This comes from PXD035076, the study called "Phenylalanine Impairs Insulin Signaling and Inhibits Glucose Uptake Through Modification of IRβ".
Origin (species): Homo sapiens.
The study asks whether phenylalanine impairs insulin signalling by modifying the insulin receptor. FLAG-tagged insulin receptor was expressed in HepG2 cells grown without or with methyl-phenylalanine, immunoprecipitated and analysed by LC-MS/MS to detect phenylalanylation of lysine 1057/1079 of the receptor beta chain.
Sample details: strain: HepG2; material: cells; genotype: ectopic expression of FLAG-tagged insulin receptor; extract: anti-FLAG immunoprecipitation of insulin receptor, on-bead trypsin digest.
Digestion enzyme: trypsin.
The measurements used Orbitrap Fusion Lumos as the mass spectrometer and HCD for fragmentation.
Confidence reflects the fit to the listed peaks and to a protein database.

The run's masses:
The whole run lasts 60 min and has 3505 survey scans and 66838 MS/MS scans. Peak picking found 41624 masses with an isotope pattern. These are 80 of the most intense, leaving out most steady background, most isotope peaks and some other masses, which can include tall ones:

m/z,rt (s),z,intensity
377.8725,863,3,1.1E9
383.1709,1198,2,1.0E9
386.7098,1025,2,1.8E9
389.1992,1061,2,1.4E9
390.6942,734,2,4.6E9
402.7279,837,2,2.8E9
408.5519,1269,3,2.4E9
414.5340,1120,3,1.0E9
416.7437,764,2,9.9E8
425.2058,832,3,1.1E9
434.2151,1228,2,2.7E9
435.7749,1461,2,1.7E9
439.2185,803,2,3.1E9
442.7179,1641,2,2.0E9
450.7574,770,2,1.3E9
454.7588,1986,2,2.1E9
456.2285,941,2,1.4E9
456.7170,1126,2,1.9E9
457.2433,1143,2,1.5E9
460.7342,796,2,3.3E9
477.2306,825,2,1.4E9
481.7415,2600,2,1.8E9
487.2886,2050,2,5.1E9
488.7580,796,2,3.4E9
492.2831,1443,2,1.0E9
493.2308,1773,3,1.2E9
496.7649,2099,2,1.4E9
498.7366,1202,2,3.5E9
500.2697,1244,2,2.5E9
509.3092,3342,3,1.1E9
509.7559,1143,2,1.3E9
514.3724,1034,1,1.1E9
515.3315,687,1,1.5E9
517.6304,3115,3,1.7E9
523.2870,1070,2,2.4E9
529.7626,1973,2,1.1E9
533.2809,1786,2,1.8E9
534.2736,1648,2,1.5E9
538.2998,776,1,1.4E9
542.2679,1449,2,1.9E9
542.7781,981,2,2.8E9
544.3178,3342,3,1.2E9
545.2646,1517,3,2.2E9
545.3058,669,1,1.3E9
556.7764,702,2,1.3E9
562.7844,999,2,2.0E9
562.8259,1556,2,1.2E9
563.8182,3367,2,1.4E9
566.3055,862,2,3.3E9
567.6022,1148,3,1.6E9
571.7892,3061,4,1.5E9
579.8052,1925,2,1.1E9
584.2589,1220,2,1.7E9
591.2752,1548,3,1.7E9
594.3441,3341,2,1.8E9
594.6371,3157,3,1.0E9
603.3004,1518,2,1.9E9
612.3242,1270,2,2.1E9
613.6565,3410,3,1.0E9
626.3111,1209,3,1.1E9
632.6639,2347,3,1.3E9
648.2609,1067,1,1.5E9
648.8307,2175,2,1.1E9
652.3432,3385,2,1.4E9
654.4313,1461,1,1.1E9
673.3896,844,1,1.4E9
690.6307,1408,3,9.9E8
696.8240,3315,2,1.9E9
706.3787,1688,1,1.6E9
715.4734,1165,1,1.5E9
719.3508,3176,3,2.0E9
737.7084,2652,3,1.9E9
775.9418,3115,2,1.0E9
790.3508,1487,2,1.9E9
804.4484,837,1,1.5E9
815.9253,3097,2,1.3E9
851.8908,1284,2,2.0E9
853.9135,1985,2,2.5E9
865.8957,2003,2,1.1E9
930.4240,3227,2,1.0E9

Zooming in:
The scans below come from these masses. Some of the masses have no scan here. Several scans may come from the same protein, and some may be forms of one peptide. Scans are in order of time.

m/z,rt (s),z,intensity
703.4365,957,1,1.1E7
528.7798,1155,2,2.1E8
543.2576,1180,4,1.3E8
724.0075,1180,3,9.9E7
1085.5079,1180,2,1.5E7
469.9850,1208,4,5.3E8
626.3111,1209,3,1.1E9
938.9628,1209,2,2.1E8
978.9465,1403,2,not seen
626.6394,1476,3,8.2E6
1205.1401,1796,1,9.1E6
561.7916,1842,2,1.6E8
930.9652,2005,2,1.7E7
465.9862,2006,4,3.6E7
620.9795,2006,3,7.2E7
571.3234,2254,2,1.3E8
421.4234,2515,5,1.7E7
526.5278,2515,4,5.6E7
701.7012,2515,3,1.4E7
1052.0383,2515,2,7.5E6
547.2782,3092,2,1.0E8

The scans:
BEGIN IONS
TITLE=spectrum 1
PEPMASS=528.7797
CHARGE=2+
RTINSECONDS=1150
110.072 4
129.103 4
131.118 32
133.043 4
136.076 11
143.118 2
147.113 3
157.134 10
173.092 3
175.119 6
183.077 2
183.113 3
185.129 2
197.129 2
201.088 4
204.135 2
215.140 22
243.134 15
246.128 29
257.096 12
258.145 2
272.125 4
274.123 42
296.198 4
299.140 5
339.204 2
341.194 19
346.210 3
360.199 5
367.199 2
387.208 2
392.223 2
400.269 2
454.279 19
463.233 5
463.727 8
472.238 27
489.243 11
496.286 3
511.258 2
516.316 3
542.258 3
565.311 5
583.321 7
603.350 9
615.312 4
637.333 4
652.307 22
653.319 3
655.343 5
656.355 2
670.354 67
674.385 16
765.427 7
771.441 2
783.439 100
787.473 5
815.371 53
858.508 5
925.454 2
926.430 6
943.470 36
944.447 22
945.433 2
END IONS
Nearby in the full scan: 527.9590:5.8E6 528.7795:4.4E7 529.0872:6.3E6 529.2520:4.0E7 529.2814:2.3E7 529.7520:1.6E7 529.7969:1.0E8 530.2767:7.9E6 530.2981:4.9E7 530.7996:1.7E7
Peptide: LC(cam)LSEIH(cam)K
Confidence: 75%
Peaks accounted for: immonium H 110.07; y1-H2O+ 129.10; immonium C(cam) 133.04; y1+ 147.11; EI-CO internal 215.14; EI internal 243.13; a2+ 246.13; b2+ 274.12; y2+ 341.19; b3+ 387.21; y6++ 392.22; y3+ 454.28; y7-H2O++ 463.23; y7-NH3++ 463.73; y7++ 472.24; y4-H2O+ 565.31; y4+ 583.32; y5+ 670.35; y6-H2O+ 765.43; y6+ 783.44; y7-H2O+ 925.45; y7+ 943.47

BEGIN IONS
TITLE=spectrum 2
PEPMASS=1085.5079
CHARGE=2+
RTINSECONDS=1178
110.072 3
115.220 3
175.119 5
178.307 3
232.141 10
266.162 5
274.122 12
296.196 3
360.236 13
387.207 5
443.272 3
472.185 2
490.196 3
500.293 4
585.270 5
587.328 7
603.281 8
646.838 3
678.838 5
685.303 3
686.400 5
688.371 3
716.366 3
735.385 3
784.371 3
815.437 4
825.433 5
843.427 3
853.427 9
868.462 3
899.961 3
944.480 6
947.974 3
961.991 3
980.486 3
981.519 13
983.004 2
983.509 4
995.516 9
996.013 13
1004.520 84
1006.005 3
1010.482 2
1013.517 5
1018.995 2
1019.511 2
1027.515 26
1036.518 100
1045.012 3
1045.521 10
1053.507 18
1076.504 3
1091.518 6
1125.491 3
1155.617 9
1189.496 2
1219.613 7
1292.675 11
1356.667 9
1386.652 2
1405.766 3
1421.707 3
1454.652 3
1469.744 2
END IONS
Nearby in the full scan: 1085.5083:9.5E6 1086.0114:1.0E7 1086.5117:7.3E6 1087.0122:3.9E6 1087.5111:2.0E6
Peptide: LC(cam)LSEIHKM(ox)EEVSGT(ph)KGR
Confidence: 85%
Other candidates: LC(cam)LSEIHKM(ox)EEVS(ph)GTKGR (10%)
Same sequence; the site is what is uncertain.
Fragments explained for the leading candidate: immonium H 110.07; y1+ 175.12; y2+ 232.14; HK internal 266.16; b2+ 274.12; y3+ 360.24; b3+ 387.21; y4-H3PO4+ 443.27; C(cam)LSE internal 490.20; y5-H3PO4+ 500.29; b5-H2O+ 585.27; y6-H3PO4+ 587.33; b5+ 603.28; y12-H3PO4++ 678.84; y6+ 685.30; y7-H3PO4+ 686.40; a6+ 688.37; b6+ 716.37; y13-H3PO4++ 735.39; y7+ 784.37; y8-H3PO4+ 815.44; a7+ 825.43; b7+ 853.43; y16-H3PO4++ 899.96; y9-H3PO4+ 944.48; b8+ 981.52; parent-H3PO4++ 1036.52; parent-CH4SO++ 1053.51; parent-H2O++ 1076.50; y10-H3PO4+ 1091.52; y10-CH4SO+ 1125.49; y10+ 1189.50; y11-H3PO4+ 1219.61; y12-H3PO4+ 1356.67; b11+ 1386.65; b12-CH4SO+ 1421.71; y12+ 1454.65; y13-H3PO4+ 1469.74

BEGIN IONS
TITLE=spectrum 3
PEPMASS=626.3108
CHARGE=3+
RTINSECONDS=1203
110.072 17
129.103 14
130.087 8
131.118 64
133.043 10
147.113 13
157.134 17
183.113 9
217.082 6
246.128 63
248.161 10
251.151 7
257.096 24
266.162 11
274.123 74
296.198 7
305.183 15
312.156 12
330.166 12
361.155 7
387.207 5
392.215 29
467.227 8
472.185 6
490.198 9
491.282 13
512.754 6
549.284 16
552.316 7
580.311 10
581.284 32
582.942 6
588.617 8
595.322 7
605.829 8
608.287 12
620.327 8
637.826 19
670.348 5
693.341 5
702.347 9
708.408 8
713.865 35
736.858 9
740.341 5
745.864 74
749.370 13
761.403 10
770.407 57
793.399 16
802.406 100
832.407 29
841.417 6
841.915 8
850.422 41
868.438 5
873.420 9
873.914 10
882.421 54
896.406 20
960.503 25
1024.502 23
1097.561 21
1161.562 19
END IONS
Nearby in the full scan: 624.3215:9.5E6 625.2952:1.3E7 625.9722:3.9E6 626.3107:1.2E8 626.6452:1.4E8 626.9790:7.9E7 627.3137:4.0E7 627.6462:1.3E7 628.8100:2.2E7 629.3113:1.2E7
Compared with scan 2, the neutral mass is about 293.09 Da lighter. Shared peaks include that scan's b2+ and b3+. Moved by the same mass: that scan's y6+ to 392.22 (y4+ here), y7+ to 491.28 (y5+ here), y10+ to 896.41 (y8+ here), y12+ to 1161.56 (y10+ here).
Peptide: LC(cam)LSEIHKM(ox)EEVSGTK
Confidence: 99%
Peaks accounted for: immonium H 110.07; y1-H2O+ 129.10; y1-NH3+ 130.09; immonium C(cam) 133.04; y1+ 147.11; SE internal 217.08; a2+ 246.13; y2+ 248.16; IH internal 251.15; HK internal 266.16; b2+ 274.12; y3+ 305.18; LSE-H2O internal 312.16; LSE internal 330.17; C(cam)LS internal 361.16; b3+ 387.21; y4+ 392.22; SEIH internal 467.23; C(cam)LSE internal 490.20; y5+ 491.28; y9++ 512.75; y10-CH4SO++ 549.28; y10++ 581.28; y15+++ 588.62; y11-CH4SO++ 605.83; y6+ 620.33; y11++ 637.83; y12-CH4SO++ 670.35; y12-H2O++ 693.34; y12++ 702.35; y13-CH4SO++ 713.87; y13-H2O++ 736.86; y13++ 745.86; y7+ 749.37; y14-CH4SO++ 770.41; y14-H2O++ 793.40; y14++ 802.41; y8-CH4SO+ 832.41; y15-CH4SO++ 850.42; y15-H2O++ 873.42; y15-NH3++ 873.91; y15++ 882.42; y8+ 896.41; y9-CH4SO+ 960.50; y9+ 1024.50; y10-CH4SO+ 1097.56; y10+ 1161.56

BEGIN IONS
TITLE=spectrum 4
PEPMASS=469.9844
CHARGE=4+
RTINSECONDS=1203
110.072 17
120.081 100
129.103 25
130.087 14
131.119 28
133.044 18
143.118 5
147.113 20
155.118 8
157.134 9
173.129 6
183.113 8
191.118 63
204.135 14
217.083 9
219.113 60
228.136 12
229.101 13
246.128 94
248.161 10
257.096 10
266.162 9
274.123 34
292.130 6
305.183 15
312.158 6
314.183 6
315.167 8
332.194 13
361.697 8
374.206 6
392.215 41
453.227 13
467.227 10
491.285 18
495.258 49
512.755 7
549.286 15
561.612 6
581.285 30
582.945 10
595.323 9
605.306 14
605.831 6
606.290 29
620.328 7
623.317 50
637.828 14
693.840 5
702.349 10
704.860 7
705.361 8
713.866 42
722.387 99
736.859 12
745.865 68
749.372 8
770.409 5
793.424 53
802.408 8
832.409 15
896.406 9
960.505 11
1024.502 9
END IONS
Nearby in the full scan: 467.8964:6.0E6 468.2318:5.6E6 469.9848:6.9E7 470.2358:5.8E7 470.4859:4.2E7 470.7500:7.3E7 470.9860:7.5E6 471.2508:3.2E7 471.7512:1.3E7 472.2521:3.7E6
Same neutral mass as scan 3, at another charge and at about the same time. Shared peaks include that scan's y8+, y9+, y9++, y10++, y11++, y12++, y13++ and y14++.
Peptide: LC(cam)LSEIHKM(ox)EEVSGTK
Confidence: 99%
Peaks accounted for: immonium H 110.07; y1-H2O+ 129.10; y1-NH3+ 130.09; immonium C(cam) 133.04; y1+ 147.11; a2+ 246.13; y2+ 248.16; b2+ 274.12; y3+ 305.18; y4-H2O+ 374.21; y4+ 392.22; SEIH internal 467.23; y5+ 491.29; y9++ 512.76; y10-CH4SO++ 549.29; y10++ 581.29; y11-CH4SO++ 605.83; y6+ 620.33; y11++ 637.83; y12-NH3++ 693.84; y12++ 702.35; y13-CH4SO++ 713.87; y13-H2O++ 736.86; y13++ 745.87; y7+ 749.37; y14-CH4SO++ 770.41; y14++ 802.41; y8-CH4SO+ 832.41; y8+ 896.41; y9-CH4SO+ 960.51; y9+ 1024.50

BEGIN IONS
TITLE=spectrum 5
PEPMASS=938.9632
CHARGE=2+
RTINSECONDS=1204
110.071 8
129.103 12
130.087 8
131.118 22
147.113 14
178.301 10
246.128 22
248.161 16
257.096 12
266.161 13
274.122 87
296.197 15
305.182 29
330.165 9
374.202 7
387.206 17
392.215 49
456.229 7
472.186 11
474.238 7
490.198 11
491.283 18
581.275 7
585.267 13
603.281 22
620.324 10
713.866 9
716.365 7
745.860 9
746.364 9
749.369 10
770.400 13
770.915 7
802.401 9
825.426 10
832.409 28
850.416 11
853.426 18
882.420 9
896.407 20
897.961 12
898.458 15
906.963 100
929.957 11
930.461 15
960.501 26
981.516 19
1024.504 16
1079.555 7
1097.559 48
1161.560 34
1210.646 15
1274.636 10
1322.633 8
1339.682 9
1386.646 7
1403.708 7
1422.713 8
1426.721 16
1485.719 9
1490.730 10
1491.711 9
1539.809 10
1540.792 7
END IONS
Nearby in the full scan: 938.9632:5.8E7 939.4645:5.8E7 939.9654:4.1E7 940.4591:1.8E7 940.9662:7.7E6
Same neutral mass as scan 3, at another charge and at about the same time. The peaks in common include scan 3's y7+, y8+, y9+, y10+, y10++, y13++, y14++ and y15++.
Peptide: LC(cam)LSEIHKM(ox)EEVSGTK
Confidence: 99%
Peaks accounted for: immonium H 110.07; y1-H2O+ 129.10; y1-NH3+ 130.09; y1+ 147.11; a2+ 246.13; y2+ 248.16; HK internal 266.16; b2+ 274.12; y3+ 305.18; LSE internal 330.17; y4-H2O+ 374.20; b3+ 387.21; y4+ 392.22; b4-H2O+ 456.23; b4+ 474.24; C(cam)LSE internal 490.20; y5+ 491.28; y10++ 581.28; b5-H2O+ 585.27; b5+ 603.28; y6+ 620.32; y13-CH4SO++ 713.87; b6+ 716.37; y13++ 745.86; y13++ isotope 746.36; y7+ 749.37; y14-CH4SO++ 770.40; y14++ 802.40; a7+ 825.43; y8-CH4SO+ 832.41; y15-CH4SO++ 850.42; b7+ 853.43; y15++ 882.42; y8+ 896.41; parent-CH4SO++ 906.96; parent-H2O++ 929.96; parent-NH3++ 930.46; y9-CH4SO+ 960.50; b8+ 981.52; y9+ 1024.50; y10-CH4SO+ 1097.56; y10+ 1161.56; y11-CH4SO+ 1210.65; y11+ 1274.64; y12-CH4SO+ 1339.68; b11+ 1386.65; y13-CH4SO+ 1426.72; b12+ 1485.72; y13+ 1490.73; y14-CH4SO+ 1539.81

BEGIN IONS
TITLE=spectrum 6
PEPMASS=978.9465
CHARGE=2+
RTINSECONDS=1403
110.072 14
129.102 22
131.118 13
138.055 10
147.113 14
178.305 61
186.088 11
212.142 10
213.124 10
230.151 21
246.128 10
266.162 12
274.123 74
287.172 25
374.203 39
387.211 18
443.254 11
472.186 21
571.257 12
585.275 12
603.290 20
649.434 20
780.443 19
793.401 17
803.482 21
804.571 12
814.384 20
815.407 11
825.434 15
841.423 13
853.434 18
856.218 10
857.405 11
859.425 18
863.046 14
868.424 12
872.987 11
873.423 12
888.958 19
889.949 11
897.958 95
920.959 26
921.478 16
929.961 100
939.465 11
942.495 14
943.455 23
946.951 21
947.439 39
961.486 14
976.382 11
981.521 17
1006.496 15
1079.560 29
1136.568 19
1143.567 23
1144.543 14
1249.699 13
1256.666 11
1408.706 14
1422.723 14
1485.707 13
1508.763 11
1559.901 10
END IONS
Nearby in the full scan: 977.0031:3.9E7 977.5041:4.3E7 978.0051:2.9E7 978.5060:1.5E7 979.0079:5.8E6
Compared with scan 5, the neutral mass is about 79.97 Da heavier. The peaks in common include that scan's b2+, b3+, b5+, b7+, b8+, b12+ and y1+. Shifted by that mass: that scan's y4+ to 472.19, y5+ to 571.26, y8+ to 976.38.
Peptide: LC(cam)LSEIHKM(ox)EEVSGT(ph)K
Confidence: 95%
Peaks accounted for: immonium H 110.07; y1-H2O+ 129.10; y1+ 147.11; y2-H3PO4+ 230.15; a2+ 246.13; b2+ 274.12; y3-H3PO4+ 287.17; y4-H3PO4+ 374.20; b3+ 387.21; LSEI internal 443.25; y4+ 472.19; y5+ 571.26; b5-H2O+ 585.28; b5+ 603.29; y14-H3PO4++ 793.40; b14++ 815.41; a7+ 825.43; b7+ 853.43; y15-H3PO4++ 873.42; parent-H3PO4++ 929.96; parent-CH4SO++ 946.95; y8+ 976.38; b8+ 981.52; y9-H3PO4+ 1006.50; y10-H3PO4+ 1143.57; y11-H3PO4+ 1256.67; b12+ 1485.71; b13-CH4SO+ 1508.76

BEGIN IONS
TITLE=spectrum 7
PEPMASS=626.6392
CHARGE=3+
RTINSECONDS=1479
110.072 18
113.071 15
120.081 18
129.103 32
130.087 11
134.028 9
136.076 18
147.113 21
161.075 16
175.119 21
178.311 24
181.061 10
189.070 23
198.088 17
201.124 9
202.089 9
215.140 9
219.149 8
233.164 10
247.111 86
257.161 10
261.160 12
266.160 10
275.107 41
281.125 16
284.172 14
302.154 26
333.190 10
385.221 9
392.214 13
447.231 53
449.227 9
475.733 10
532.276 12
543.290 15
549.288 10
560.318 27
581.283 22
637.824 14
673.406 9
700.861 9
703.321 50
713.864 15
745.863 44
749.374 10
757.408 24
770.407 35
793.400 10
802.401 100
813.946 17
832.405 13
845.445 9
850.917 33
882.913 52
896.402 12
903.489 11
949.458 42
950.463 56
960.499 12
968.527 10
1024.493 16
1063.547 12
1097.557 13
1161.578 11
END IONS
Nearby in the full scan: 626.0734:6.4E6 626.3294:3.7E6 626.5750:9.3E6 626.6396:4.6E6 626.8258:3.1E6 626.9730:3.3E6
Peptide: LC(cam)LSEIHKM(ox)EEVSGTK selected as M+1
Confidence: 90%
Peaks accounted for: immonium H 110.07; y1-H2O+ 129.10; y1-NH3+ 130.09; y1+ 147.11; y6-NH3++ 302.15; y4+ 392.21; y10++ 581.28; y11++ 637.82; y13-CH4SO++ 713.86; y13++ 745.86; y7+ 749.37; y14-CH4SO++ 770.41; y14-H2O++ 793.40; y14++ 802.40; y8-CH4SO+ 832.41; y8+ 896.40; y9-CH4SO+ 960.50; y9+ 1024.49; y10-CH4SO+ 1097.56

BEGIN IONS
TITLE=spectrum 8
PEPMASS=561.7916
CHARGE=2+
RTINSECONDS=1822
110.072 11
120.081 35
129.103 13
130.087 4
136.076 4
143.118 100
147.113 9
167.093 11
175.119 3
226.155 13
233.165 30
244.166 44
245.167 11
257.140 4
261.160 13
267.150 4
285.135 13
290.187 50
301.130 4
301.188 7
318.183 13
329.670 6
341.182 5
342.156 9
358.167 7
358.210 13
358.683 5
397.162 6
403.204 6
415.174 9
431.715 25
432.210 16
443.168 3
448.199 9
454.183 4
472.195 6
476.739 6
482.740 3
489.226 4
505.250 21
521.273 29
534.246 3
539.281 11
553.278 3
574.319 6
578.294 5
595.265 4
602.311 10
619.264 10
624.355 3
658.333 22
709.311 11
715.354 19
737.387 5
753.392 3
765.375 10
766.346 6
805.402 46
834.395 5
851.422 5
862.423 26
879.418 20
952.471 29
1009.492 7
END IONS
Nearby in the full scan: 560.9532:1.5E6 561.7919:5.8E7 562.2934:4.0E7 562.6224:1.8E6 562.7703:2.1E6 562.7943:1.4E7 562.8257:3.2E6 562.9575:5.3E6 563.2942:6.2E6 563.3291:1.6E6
Peptide: (cam)-LFFHYNPK
Confidence: 50%
Other candidates: LFFH(cam)YNPK (10%)
Same sequence; the site is what is uncertain.
Fragments explained for the leading candidate: immonium H 110.07; immonium F 120.08; y1-H2O+ 129.10; y1-NH3+ 130.09; immonium Y 136.08; a1+ 143.12; y1+ 147.11; y2-H2O+ 226.16; y2+ 244.17; y2+ isotope 245.17; FH-CO internal 257.14; FH internal 285.14; a2+ 290.19; HY internal 301.13; b2+ 318.18; y5++ 329.67; y3-NH3+ 341.18; y3+ 358.21; y6++ 403.20; HYN internal 415.17; FHY internal 448.20; y7++ 476.74; y4+ 521.27; parent-NH3++ 553.28; a4+ 574.32; FFHY internal 595.27; b4+ 602.31; y5+ 658.33; b5+ 765.38; y6+ 805.40; a6+ 851.42; b6+ 879.42; y7+ 952.47

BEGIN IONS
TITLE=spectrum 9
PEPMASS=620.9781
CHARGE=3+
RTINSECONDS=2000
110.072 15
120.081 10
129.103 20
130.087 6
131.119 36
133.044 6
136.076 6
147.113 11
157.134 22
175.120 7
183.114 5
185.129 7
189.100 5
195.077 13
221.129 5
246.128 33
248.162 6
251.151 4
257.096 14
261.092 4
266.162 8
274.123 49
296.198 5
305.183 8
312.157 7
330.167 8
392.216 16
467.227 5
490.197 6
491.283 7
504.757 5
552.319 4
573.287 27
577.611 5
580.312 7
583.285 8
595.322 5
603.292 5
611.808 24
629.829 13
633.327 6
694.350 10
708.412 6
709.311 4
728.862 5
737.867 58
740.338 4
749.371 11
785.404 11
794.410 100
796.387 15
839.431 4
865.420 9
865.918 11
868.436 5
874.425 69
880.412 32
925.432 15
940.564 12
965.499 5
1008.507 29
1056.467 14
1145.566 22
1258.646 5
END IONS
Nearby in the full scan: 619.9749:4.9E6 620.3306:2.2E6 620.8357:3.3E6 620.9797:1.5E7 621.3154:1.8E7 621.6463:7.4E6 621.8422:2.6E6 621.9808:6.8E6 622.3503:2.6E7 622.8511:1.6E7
Relative to scan 4, the neutral mass is about 16.00 Da lighter. Recurring here: scan 4's b2+, y1+, y2+, y3+, y4+, y5+ and y7+. Shifted by that mass, divided by the ion's charge: scan 4's y8+ to 880.41, y9+ to 1008.51, y9++ to 504.76, y10++ to 573.29, y11++ to 629.83.
Peptide: LC(cam)LSEIHKMEEVSGTK
Confidence: 99%
Peaks accounted for: immonium H 110.07; y1-H2O+ 129.10; y1-NH3+ 130.09; immonium C(cam) 133.04; y1+ 147.11; a2+ 246.13; y2+ 248.16; IH internal 251.15; ME internal 261.09; HK internal 266.16; b2+ 274.12; y3+ 305.18; LSE-H2O internal 312.16; LSE internal 330.17; y4+ 392.22; SEIH internal 467.23; C(cam)LSE internal 490.20; y5+ 491.28; y9++ 504.76; y10++ 573.29; y15+++ 583.29; y11++ 629.83; y12++ 694.35; y13-H2O++ 728.86; y13++ 737.87; y7+ 749.37; y14-H2O++ 785.40; y14++ 794.41; y15-H2O++ 865.42; y15-NH3++ 865.92; y15++ 874.43; y8+ 880.41; y9+ 1008.51; y10+ 1145.57; y11+ 1258.65

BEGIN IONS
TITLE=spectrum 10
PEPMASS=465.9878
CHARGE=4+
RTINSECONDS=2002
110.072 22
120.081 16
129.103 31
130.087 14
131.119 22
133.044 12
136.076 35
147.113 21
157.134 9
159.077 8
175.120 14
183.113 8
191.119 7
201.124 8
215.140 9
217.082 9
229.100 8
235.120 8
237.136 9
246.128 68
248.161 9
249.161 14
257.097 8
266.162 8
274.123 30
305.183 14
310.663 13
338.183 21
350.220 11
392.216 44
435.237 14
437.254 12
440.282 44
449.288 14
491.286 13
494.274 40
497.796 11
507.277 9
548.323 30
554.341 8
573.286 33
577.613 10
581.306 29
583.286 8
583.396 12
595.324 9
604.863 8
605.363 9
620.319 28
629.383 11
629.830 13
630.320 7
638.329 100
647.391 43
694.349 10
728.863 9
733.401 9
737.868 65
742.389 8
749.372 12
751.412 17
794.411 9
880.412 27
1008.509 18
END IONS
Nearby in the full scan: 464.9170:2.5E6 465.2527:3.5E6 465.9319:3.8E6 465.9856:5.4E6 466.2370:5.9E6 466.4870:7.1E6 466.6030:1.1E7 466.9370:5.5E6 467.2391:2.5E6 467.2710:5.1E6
The same neutral mass as scan 9, in a different charge state and at about the same time. The peaks in common include scan 9's y8+, y9+, y10++, y11++, y12++, y13++, y14++ and y15+++.
Peptide: LC(cam)LSEIHKMEEVSGTK
Confidence: 99%
Peaks accounted for: immonium H 110.07; y1-H2O+ 129.10; y1-NH3+ 130.09; immonium C(cam) 133.04; y1+ 147.11; GT internal 159.08; LS-H2O internal 183.11; LS internal 201.12; SE internal 217.08; a2+ 246.13; y2+ 248.16; HK internal 266.16; b2+ 274.12; y3+ 305.18; y4+ 392.22; y5+ 491.29; y10++ 573.29; y15+++ 583.29; y11++ 629.83; y12++ 694.35; y13-H2O++ 728.86; y13++ 737.87; y7+ 749.37; y14++ 794.41; y8+ 880.41; y9+ 1008.51

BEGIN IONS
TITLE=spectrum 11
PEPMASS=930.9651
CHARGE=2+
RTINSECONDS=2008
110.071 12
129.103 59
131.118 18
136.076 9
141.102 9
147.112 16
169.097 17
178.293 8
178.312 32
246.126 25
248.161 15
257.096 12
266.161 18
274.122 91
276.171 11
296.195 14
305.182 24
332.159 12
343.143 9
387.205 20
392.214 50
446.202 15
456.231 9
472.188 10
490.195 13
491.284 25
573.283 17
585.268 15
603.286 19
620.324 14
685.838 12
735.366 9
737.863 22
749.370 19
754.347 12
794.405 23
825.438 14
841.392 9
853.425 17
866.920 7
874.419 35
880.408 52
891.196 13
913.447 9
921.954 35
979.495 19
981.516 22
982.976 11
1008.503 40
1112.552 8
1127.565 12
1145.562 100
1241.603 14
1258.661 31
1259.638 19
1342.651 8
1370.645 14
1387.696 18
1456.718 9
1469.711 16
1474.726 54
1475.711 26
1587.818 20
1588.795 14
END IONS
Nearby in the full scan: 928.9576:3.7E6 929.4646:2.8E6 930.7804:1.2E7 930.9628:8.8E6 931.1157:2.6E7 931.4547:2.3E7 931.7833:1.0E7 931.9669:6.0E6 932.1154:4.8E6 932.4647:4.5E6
The same neutral mass as scan 9, at another charge and at about the same time. The peaks in common include scan 9's y8+, y9+, y10+, y10++, y11+, y13++, y14++ and y15++.
Peptide: LC(cam)LSEIHKMEEVSGTK
Confidence: 99%
Peaks accounted for: immonium H 110.07; y1-H2O+ 129.10; y1+ 147.11; a2+ 246.13; y2+ 248.16; HK internal 266.16; b2+ 274.12; y3+ 305.18; b3+ 387.21; y4+ 392.21; b4-H2O+ 456.23; C(cam)LSE internal 490.20; y5+ 491.28; y10++ 573.28; b5-H2O+ 585.27; b5+ 603.29; y6+ 620.32; b12++ 735.37; y13++ 737.86; y7+ 749.37; y14++ 794.41; b7+ 853.43; y15++ 874.42; y8+ 880.41; parent-H2O++ 921.95; b8+ 981.52; y9+ 1008.50; b9+ 1112.55; y10-H2O+ 1127.57; y10+ 1145.56; b10+ 1241.60; y11+ 1258.66; a11+ 1342.65; b11+ 1370.65; y12+ 1387.70; y13-H2O+ 1456.72; b12+ 1469.71; y13+ 1474.73; y14+ 1587.82

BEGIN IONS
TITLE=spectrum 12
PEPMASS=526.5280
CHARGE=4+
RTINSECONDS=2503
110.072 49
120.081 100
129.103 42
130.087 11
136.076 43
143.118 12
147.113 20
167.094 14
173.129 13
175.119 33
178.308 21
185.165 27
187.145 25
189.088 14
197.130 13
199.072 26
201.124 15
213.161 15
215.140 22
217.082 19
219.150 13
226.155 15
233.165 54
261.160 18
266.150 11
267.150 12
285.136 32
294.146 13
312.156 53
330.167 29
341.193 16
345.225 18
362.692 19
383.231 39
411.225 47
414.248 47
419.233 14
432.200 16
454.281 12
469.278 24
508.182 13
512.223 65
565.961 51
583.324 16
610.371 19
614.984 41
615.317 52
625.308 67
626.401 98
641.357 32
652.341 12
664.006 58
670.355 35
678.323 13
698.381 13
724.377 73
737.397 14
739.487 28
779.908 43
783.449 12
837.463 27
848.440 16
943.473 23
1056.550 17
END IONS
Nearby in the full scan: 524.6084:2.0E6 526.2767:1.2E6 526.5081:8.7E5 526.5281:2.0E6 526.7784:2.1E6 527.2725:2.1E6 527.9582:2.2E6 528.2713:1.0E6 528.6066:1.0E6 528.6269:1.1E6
Peptide: LFFHYNPKLC(cam)LSEIH(cam)K
Confidence: 90%
Peaks accounted for: immonium H 110.07; immonium F 120.08; y1-H2O+ 129.10; y1-NH3+ 130.09; immonium Y 136.08; y1+ 147.11; a2+ 233.17; b2+ 261.16; LSE-H2O internal 312.16; LSE internal 330.17; y2+ 341.19; y3+ 454.28; y13+++ 565.96; y4+ 583.32; y14+++ 614.98; y14+++ isotope 615.32; y10++ 641.36; y5-H2O+ 652.34; y15+++ 664.01; y5+ 670.36; y11++ 698.38; y12++ 779.91; y6+ 783.45; y13++ 848.44; y7+ 943.47; y8+ 1056.55

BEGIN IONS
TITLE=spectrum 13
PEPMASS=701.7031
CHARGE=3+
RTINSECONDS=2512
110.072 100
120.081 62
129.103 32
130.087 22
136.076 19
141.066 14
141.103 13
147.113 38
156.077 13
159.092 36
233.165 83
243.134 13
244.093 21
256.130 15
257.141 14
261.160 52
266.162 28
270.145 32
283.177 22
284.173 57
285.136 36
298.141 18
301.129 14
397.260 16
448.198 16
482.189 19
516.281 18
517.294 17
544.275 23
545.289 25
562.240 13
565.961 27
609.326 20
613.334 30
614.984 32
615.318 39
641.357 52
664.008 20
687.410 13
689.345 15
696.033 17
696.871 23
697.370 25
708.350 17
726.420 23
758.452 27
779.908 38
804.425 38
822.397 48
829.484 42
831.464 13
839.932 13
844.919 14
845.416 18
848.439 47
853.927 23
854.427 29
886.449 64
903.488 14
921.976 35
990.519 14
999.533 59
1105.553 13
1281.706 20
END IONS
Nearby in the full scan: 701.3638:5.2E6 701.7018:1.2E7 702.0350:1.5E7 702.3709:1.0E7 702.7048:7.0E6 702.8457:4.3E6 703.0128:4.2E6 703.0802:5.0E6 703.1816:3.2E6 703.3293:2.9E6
The same neutral mass as scan 12, in a different charge state and at about the same time. A modification may sit on another residue here, which would move the fragments between the two sites. Recurring here: that scan's b2+, y1+, y10++, y12++, y13++, y13+++, y14+++ and y15+++.
Peptide: LFFHYNPK(cam)LC(cam)LSEIHK
Confidence: 75%
Peaks accounted for: immonium H 110.07; immonium F 120.08; y1-H2O+ 129.10; y1-NH3+ 130.09; immonium Y 136.08; y1+ 147.11; a2+ 233.17; EI internal 243.13; FH-CO internal 257.14; b2+ 261.16; y2-H2O+ 266.16; PK(cam) internal 283.18; y2+ 284.17; FH internal 285.14; HY internal 301.13; y3+ 397.26; FHY internal 448.20; a4+ 517.29; b8-NH3++ 544.28; b4+ 545.29; FHYN internal 562.24; y13+++ 565.96; b9++ 609.33; y5+ 613.33; y14+++ 614.98; y14+++ isotope 615.32; y10++ 641.36; y15+++ 664.01; b10++ 689.35; parent-NH3+++ 696.03; b5+ 708.35; y6+ 726.42; y12++ 779.91; b6+ 822.40; y13-NH3++ 839.93; b13-H2O++ 844.92; b13-NH3++ 845.42; y13++ 848.44; b13++ 853.93; b13++ isotope 854.43; y7+ 886.45; y14++ 921.98; y8+ 999.53; y10+ 1281.71

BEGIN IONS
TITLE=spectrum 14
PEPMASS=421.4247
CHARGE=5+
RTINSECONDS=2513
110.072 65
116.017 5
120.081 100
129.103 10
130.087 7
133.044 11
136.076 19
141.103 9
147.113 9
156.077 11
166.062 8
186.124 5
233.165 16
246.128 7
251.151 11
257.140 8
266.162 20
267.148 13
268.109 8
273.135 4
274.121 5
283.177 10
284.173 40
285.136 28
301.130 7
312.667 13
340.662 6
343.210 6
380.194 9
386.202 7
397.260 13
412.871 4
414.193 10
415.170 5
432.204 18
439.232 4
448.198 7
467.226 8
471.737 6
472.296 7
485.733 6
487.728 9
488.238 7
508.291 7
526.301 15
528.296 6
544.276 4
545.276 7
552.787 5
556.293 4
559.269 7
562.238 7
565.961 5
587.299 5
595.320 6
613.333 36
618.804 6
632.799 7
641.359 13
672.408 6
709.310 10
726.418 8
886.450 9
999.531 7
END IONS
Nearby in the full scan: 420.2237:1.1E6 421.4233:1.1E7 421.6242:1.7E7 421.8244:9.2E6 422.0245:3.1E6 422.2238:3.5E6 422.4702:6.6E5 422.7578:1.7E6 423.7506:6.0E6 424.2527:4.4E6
Peptide: LFFHYNPK(cam)LC(cam)LSEIHK
Confidence: 50%
Other candidates: (cam)-LFFHYNPKLC(cam)LSEIHK (20%)
Same sequence; the site is what is uncertain.
Fragments explained for the leading candidate: immonium H 110.07; immonium F 120.08; y1-H2O+ 129.10; y1-NH3+ 130.09; immonium C(cam) 133.04; immonium Y 136.08; y1+ 147.11; a2+ 233.17; LC(cam)-CO internal 246.13; IH internal 251.15; FH-CO internal 257.14; y2-H2O+ 266.16; y2-NH3+ 267.15; HY-CO internal 273.14; LC(cam) internal 274.12; PK(cam) internal 283.18; y2+ 284.17; FH internal 285.14; HY internal 301.13; EIH internal 380.19; y3+ 397.26; FFH internal 432.20; FHY internal 448.20; SEIH internal 467.23; y4-H2O+ 508.29; y4+ 526.30; b8-NH3++ 544.28; b8++ 552.79; PK(cam)LC(cam) internal 556.29; y13+++ 565.96; y5-H2O+ 595.32; y5+ 613.33; y10++ 641.36; y6+ 726.42; y7+ 886.45; y8+ 999.53

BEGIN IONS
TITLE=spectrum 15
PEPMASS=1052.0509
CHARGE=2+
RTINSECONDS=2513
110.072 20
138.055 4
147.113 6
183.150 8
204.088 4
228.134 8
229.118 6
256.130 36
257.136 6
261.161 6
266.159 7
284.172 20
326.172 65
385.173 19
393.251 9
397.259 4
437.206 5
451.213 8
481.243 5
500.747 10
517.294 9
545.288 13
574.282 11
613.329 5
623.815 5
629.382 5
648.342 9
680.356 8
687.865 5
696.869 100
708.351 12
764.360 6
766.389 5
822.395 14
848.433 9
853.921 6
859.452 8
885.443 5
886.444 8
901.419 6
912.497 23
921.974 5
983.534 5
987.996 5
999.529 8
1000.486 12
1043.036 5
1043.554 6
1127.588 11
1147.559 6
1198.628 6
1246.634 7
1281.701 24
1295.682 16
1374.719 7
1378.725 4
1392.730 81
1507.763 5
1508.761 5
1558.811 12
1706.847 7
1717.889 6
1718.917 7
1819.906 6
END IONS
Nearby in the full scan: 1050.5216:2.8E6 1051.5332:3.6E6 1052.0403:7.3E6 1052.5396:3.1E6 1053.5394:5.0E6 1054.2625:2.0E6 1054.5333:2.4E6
Same neutral mass as scan 12, at another charge and at about the same time. A modification may sit on another residue here, which would move the fragments between the two sites. The peaks in common include that scan's b2+, y1+ and y13++.
Peptide: LFFHYNPK(cam)LC(cam)LSEIHK
Confidence: 75%
Peaks accounted for: immonium H 110.07; y1+ 147.11; b2+ 261.16; y2-H2O+ 266.16; y2+ 284.17; y3+ 397.26; a4+ 517.29; b4+ 545.29; y5+ 613.33; a5+ 680.36; b5+ 708.35; b6+ 822.40; y13++ 848.43; b13++ 853.92; y7+ 886.44; y14++ 921.97; y8+ 999.53; parent-H2O++ 1043.04; y10+ 1281.70; y11-NH3+ 1378.73; y12+ 1558.81; b13+ 1706.85; b14+ 1819.91

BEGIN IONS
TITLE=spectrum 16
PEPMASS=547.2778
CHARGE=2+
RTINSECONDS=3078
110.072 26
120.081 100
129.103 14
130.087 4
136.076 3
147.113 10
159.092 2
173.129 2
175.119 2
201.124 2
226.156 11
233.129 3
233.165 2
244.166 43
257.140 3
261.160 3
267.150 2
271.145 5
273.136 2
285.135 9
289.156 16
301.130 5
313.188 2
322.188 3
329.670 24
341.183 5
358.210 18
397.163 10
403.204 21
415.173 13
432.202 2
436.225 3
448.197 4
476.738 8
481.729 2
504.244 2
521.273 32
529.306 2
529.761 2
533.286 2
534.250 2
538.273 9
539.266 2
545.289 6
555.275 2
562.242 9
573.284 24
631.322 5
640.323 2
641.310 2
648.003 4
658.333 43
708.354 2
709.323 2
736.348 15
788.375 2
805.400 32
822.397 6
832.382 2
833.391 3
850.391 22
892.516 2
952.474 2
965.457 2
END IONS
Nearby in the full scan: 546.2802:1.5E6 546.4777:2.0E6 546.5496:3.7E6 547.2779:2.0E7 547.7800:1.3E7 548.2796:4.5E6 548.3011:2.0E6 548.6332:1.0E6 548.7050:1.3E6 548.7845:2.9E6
Peptide: (fo)-LFFHYNPK
Confidence: 90%
Peaks accounted for: immonium H 110.07; immonium F 120.08; y1-H2O+ 129.10; y1-NH3+ 130.09; immonium Y 136.08; y1+ 147.11; y2-H2O+ 226.16; y2+ 244.17; FH-CO internal 257.14; a2+ 261.16; b2-H2O+ 271.15; HY-CO internal 273.14; FH internal 285.14; b2+ 289.16; HY internal 301.13; y5++ 329.67; y3-NH3+ 341.18; y3+ 358.21; y6++ 403.20; HYN internal 415.17; FFH internal 432.20; b3+ 436.23; FHY internal 448.20; y7++ 476.74; y4-NH3+ 504.24; y4+ 521.27; parent-H2O++ 538.27; a4+ 545.29; b4-H2O+ 555.28; FHYN internal 562.24; b4+ 573.28; y5-NH3+ 641.31; y5+ 658.33; a5+ 708.35; b5+ 736.35; y6-NH3+ 788.38; y6+ 805.40; a6+ 822.40; b6-H2O+ 832.38; b6+ 850.39; y7+ 952.47

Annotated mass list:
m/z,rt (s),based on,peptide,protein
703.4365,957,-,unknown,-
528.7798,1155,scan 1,LC(cam)LSEIH(cam)K (uncertain),"INSR, if the peptide is right"
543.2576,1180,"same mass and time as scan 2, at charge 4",LC(cam)LSEIHKM(ox)EEVSGT(ph)KGR (site uncertain),INSR
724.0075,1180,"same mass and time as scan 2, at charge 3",LC(cam)LSEIHKM(ox)EEVSGT(ph)KGR (site uncertain),INSR
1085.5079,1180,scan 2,LC(cam)LSEIHKM(ox)EEVSGT(ph)KGR (site uncertain),INSR
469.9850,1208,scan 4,LC(cam)LSEIHKM(ox)EEVSGTK,INSR
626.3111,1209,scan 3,LC(cam)LSEIHKM(ox)EEVSGTK,INSR
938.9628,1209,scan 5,LC(cam)LSEIHKM(ox)EEVSGTK,INSR
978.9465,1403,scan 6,LC(cam)LSEIHKM(ox)EEVSGT(ph)K,INSR
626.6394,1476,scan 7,LC(cam)LSEIHKM(ox)EEVSGTK selected as M+1,INSR
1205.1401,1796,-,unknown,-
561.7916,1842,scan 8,(cam)-LFFHYNPK (uncertain),"INSR, if the peptide is right"
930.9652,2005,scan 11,LC(cam)LSEIHKMEEVSGTK,INSR
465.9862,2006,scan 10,LC(cam)LSEIHKMEEVSGTK,INSR
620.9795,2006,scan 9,LC(cam)LSEIHKMEEVSGTK,INSR
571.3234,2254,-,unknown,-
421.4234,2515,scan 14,LFFHYNPK(cam)LC(cam)LSEIHK (only a guess),"INSR, if the peptide is right"
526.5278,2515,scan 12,LFFHYNPKLC(cam)LSEIH(cam)K,INSR
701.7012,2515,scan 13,LFFHYNPK(cam)LC(cam)LSEIHK (uncertain),"INSR, if the peptide is right"
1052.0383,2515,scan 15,LFFHYNPK(cam)LC(cam)LSEIHK (uncertain),"INSR, if the peptide is right"
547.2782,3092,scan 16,(fo)-LFFHYNPK,INSR

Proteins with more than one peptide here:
- Scans 2, 3, 4, 5, 6, 7, 9, 10, 11, 12 and 16: 4 peptides of Insulin receptor (INSR, P06213). These scans cover residues 453-478 of its 1382 residues. Scans 1, 8, 13, 14 and 15 may belong here too.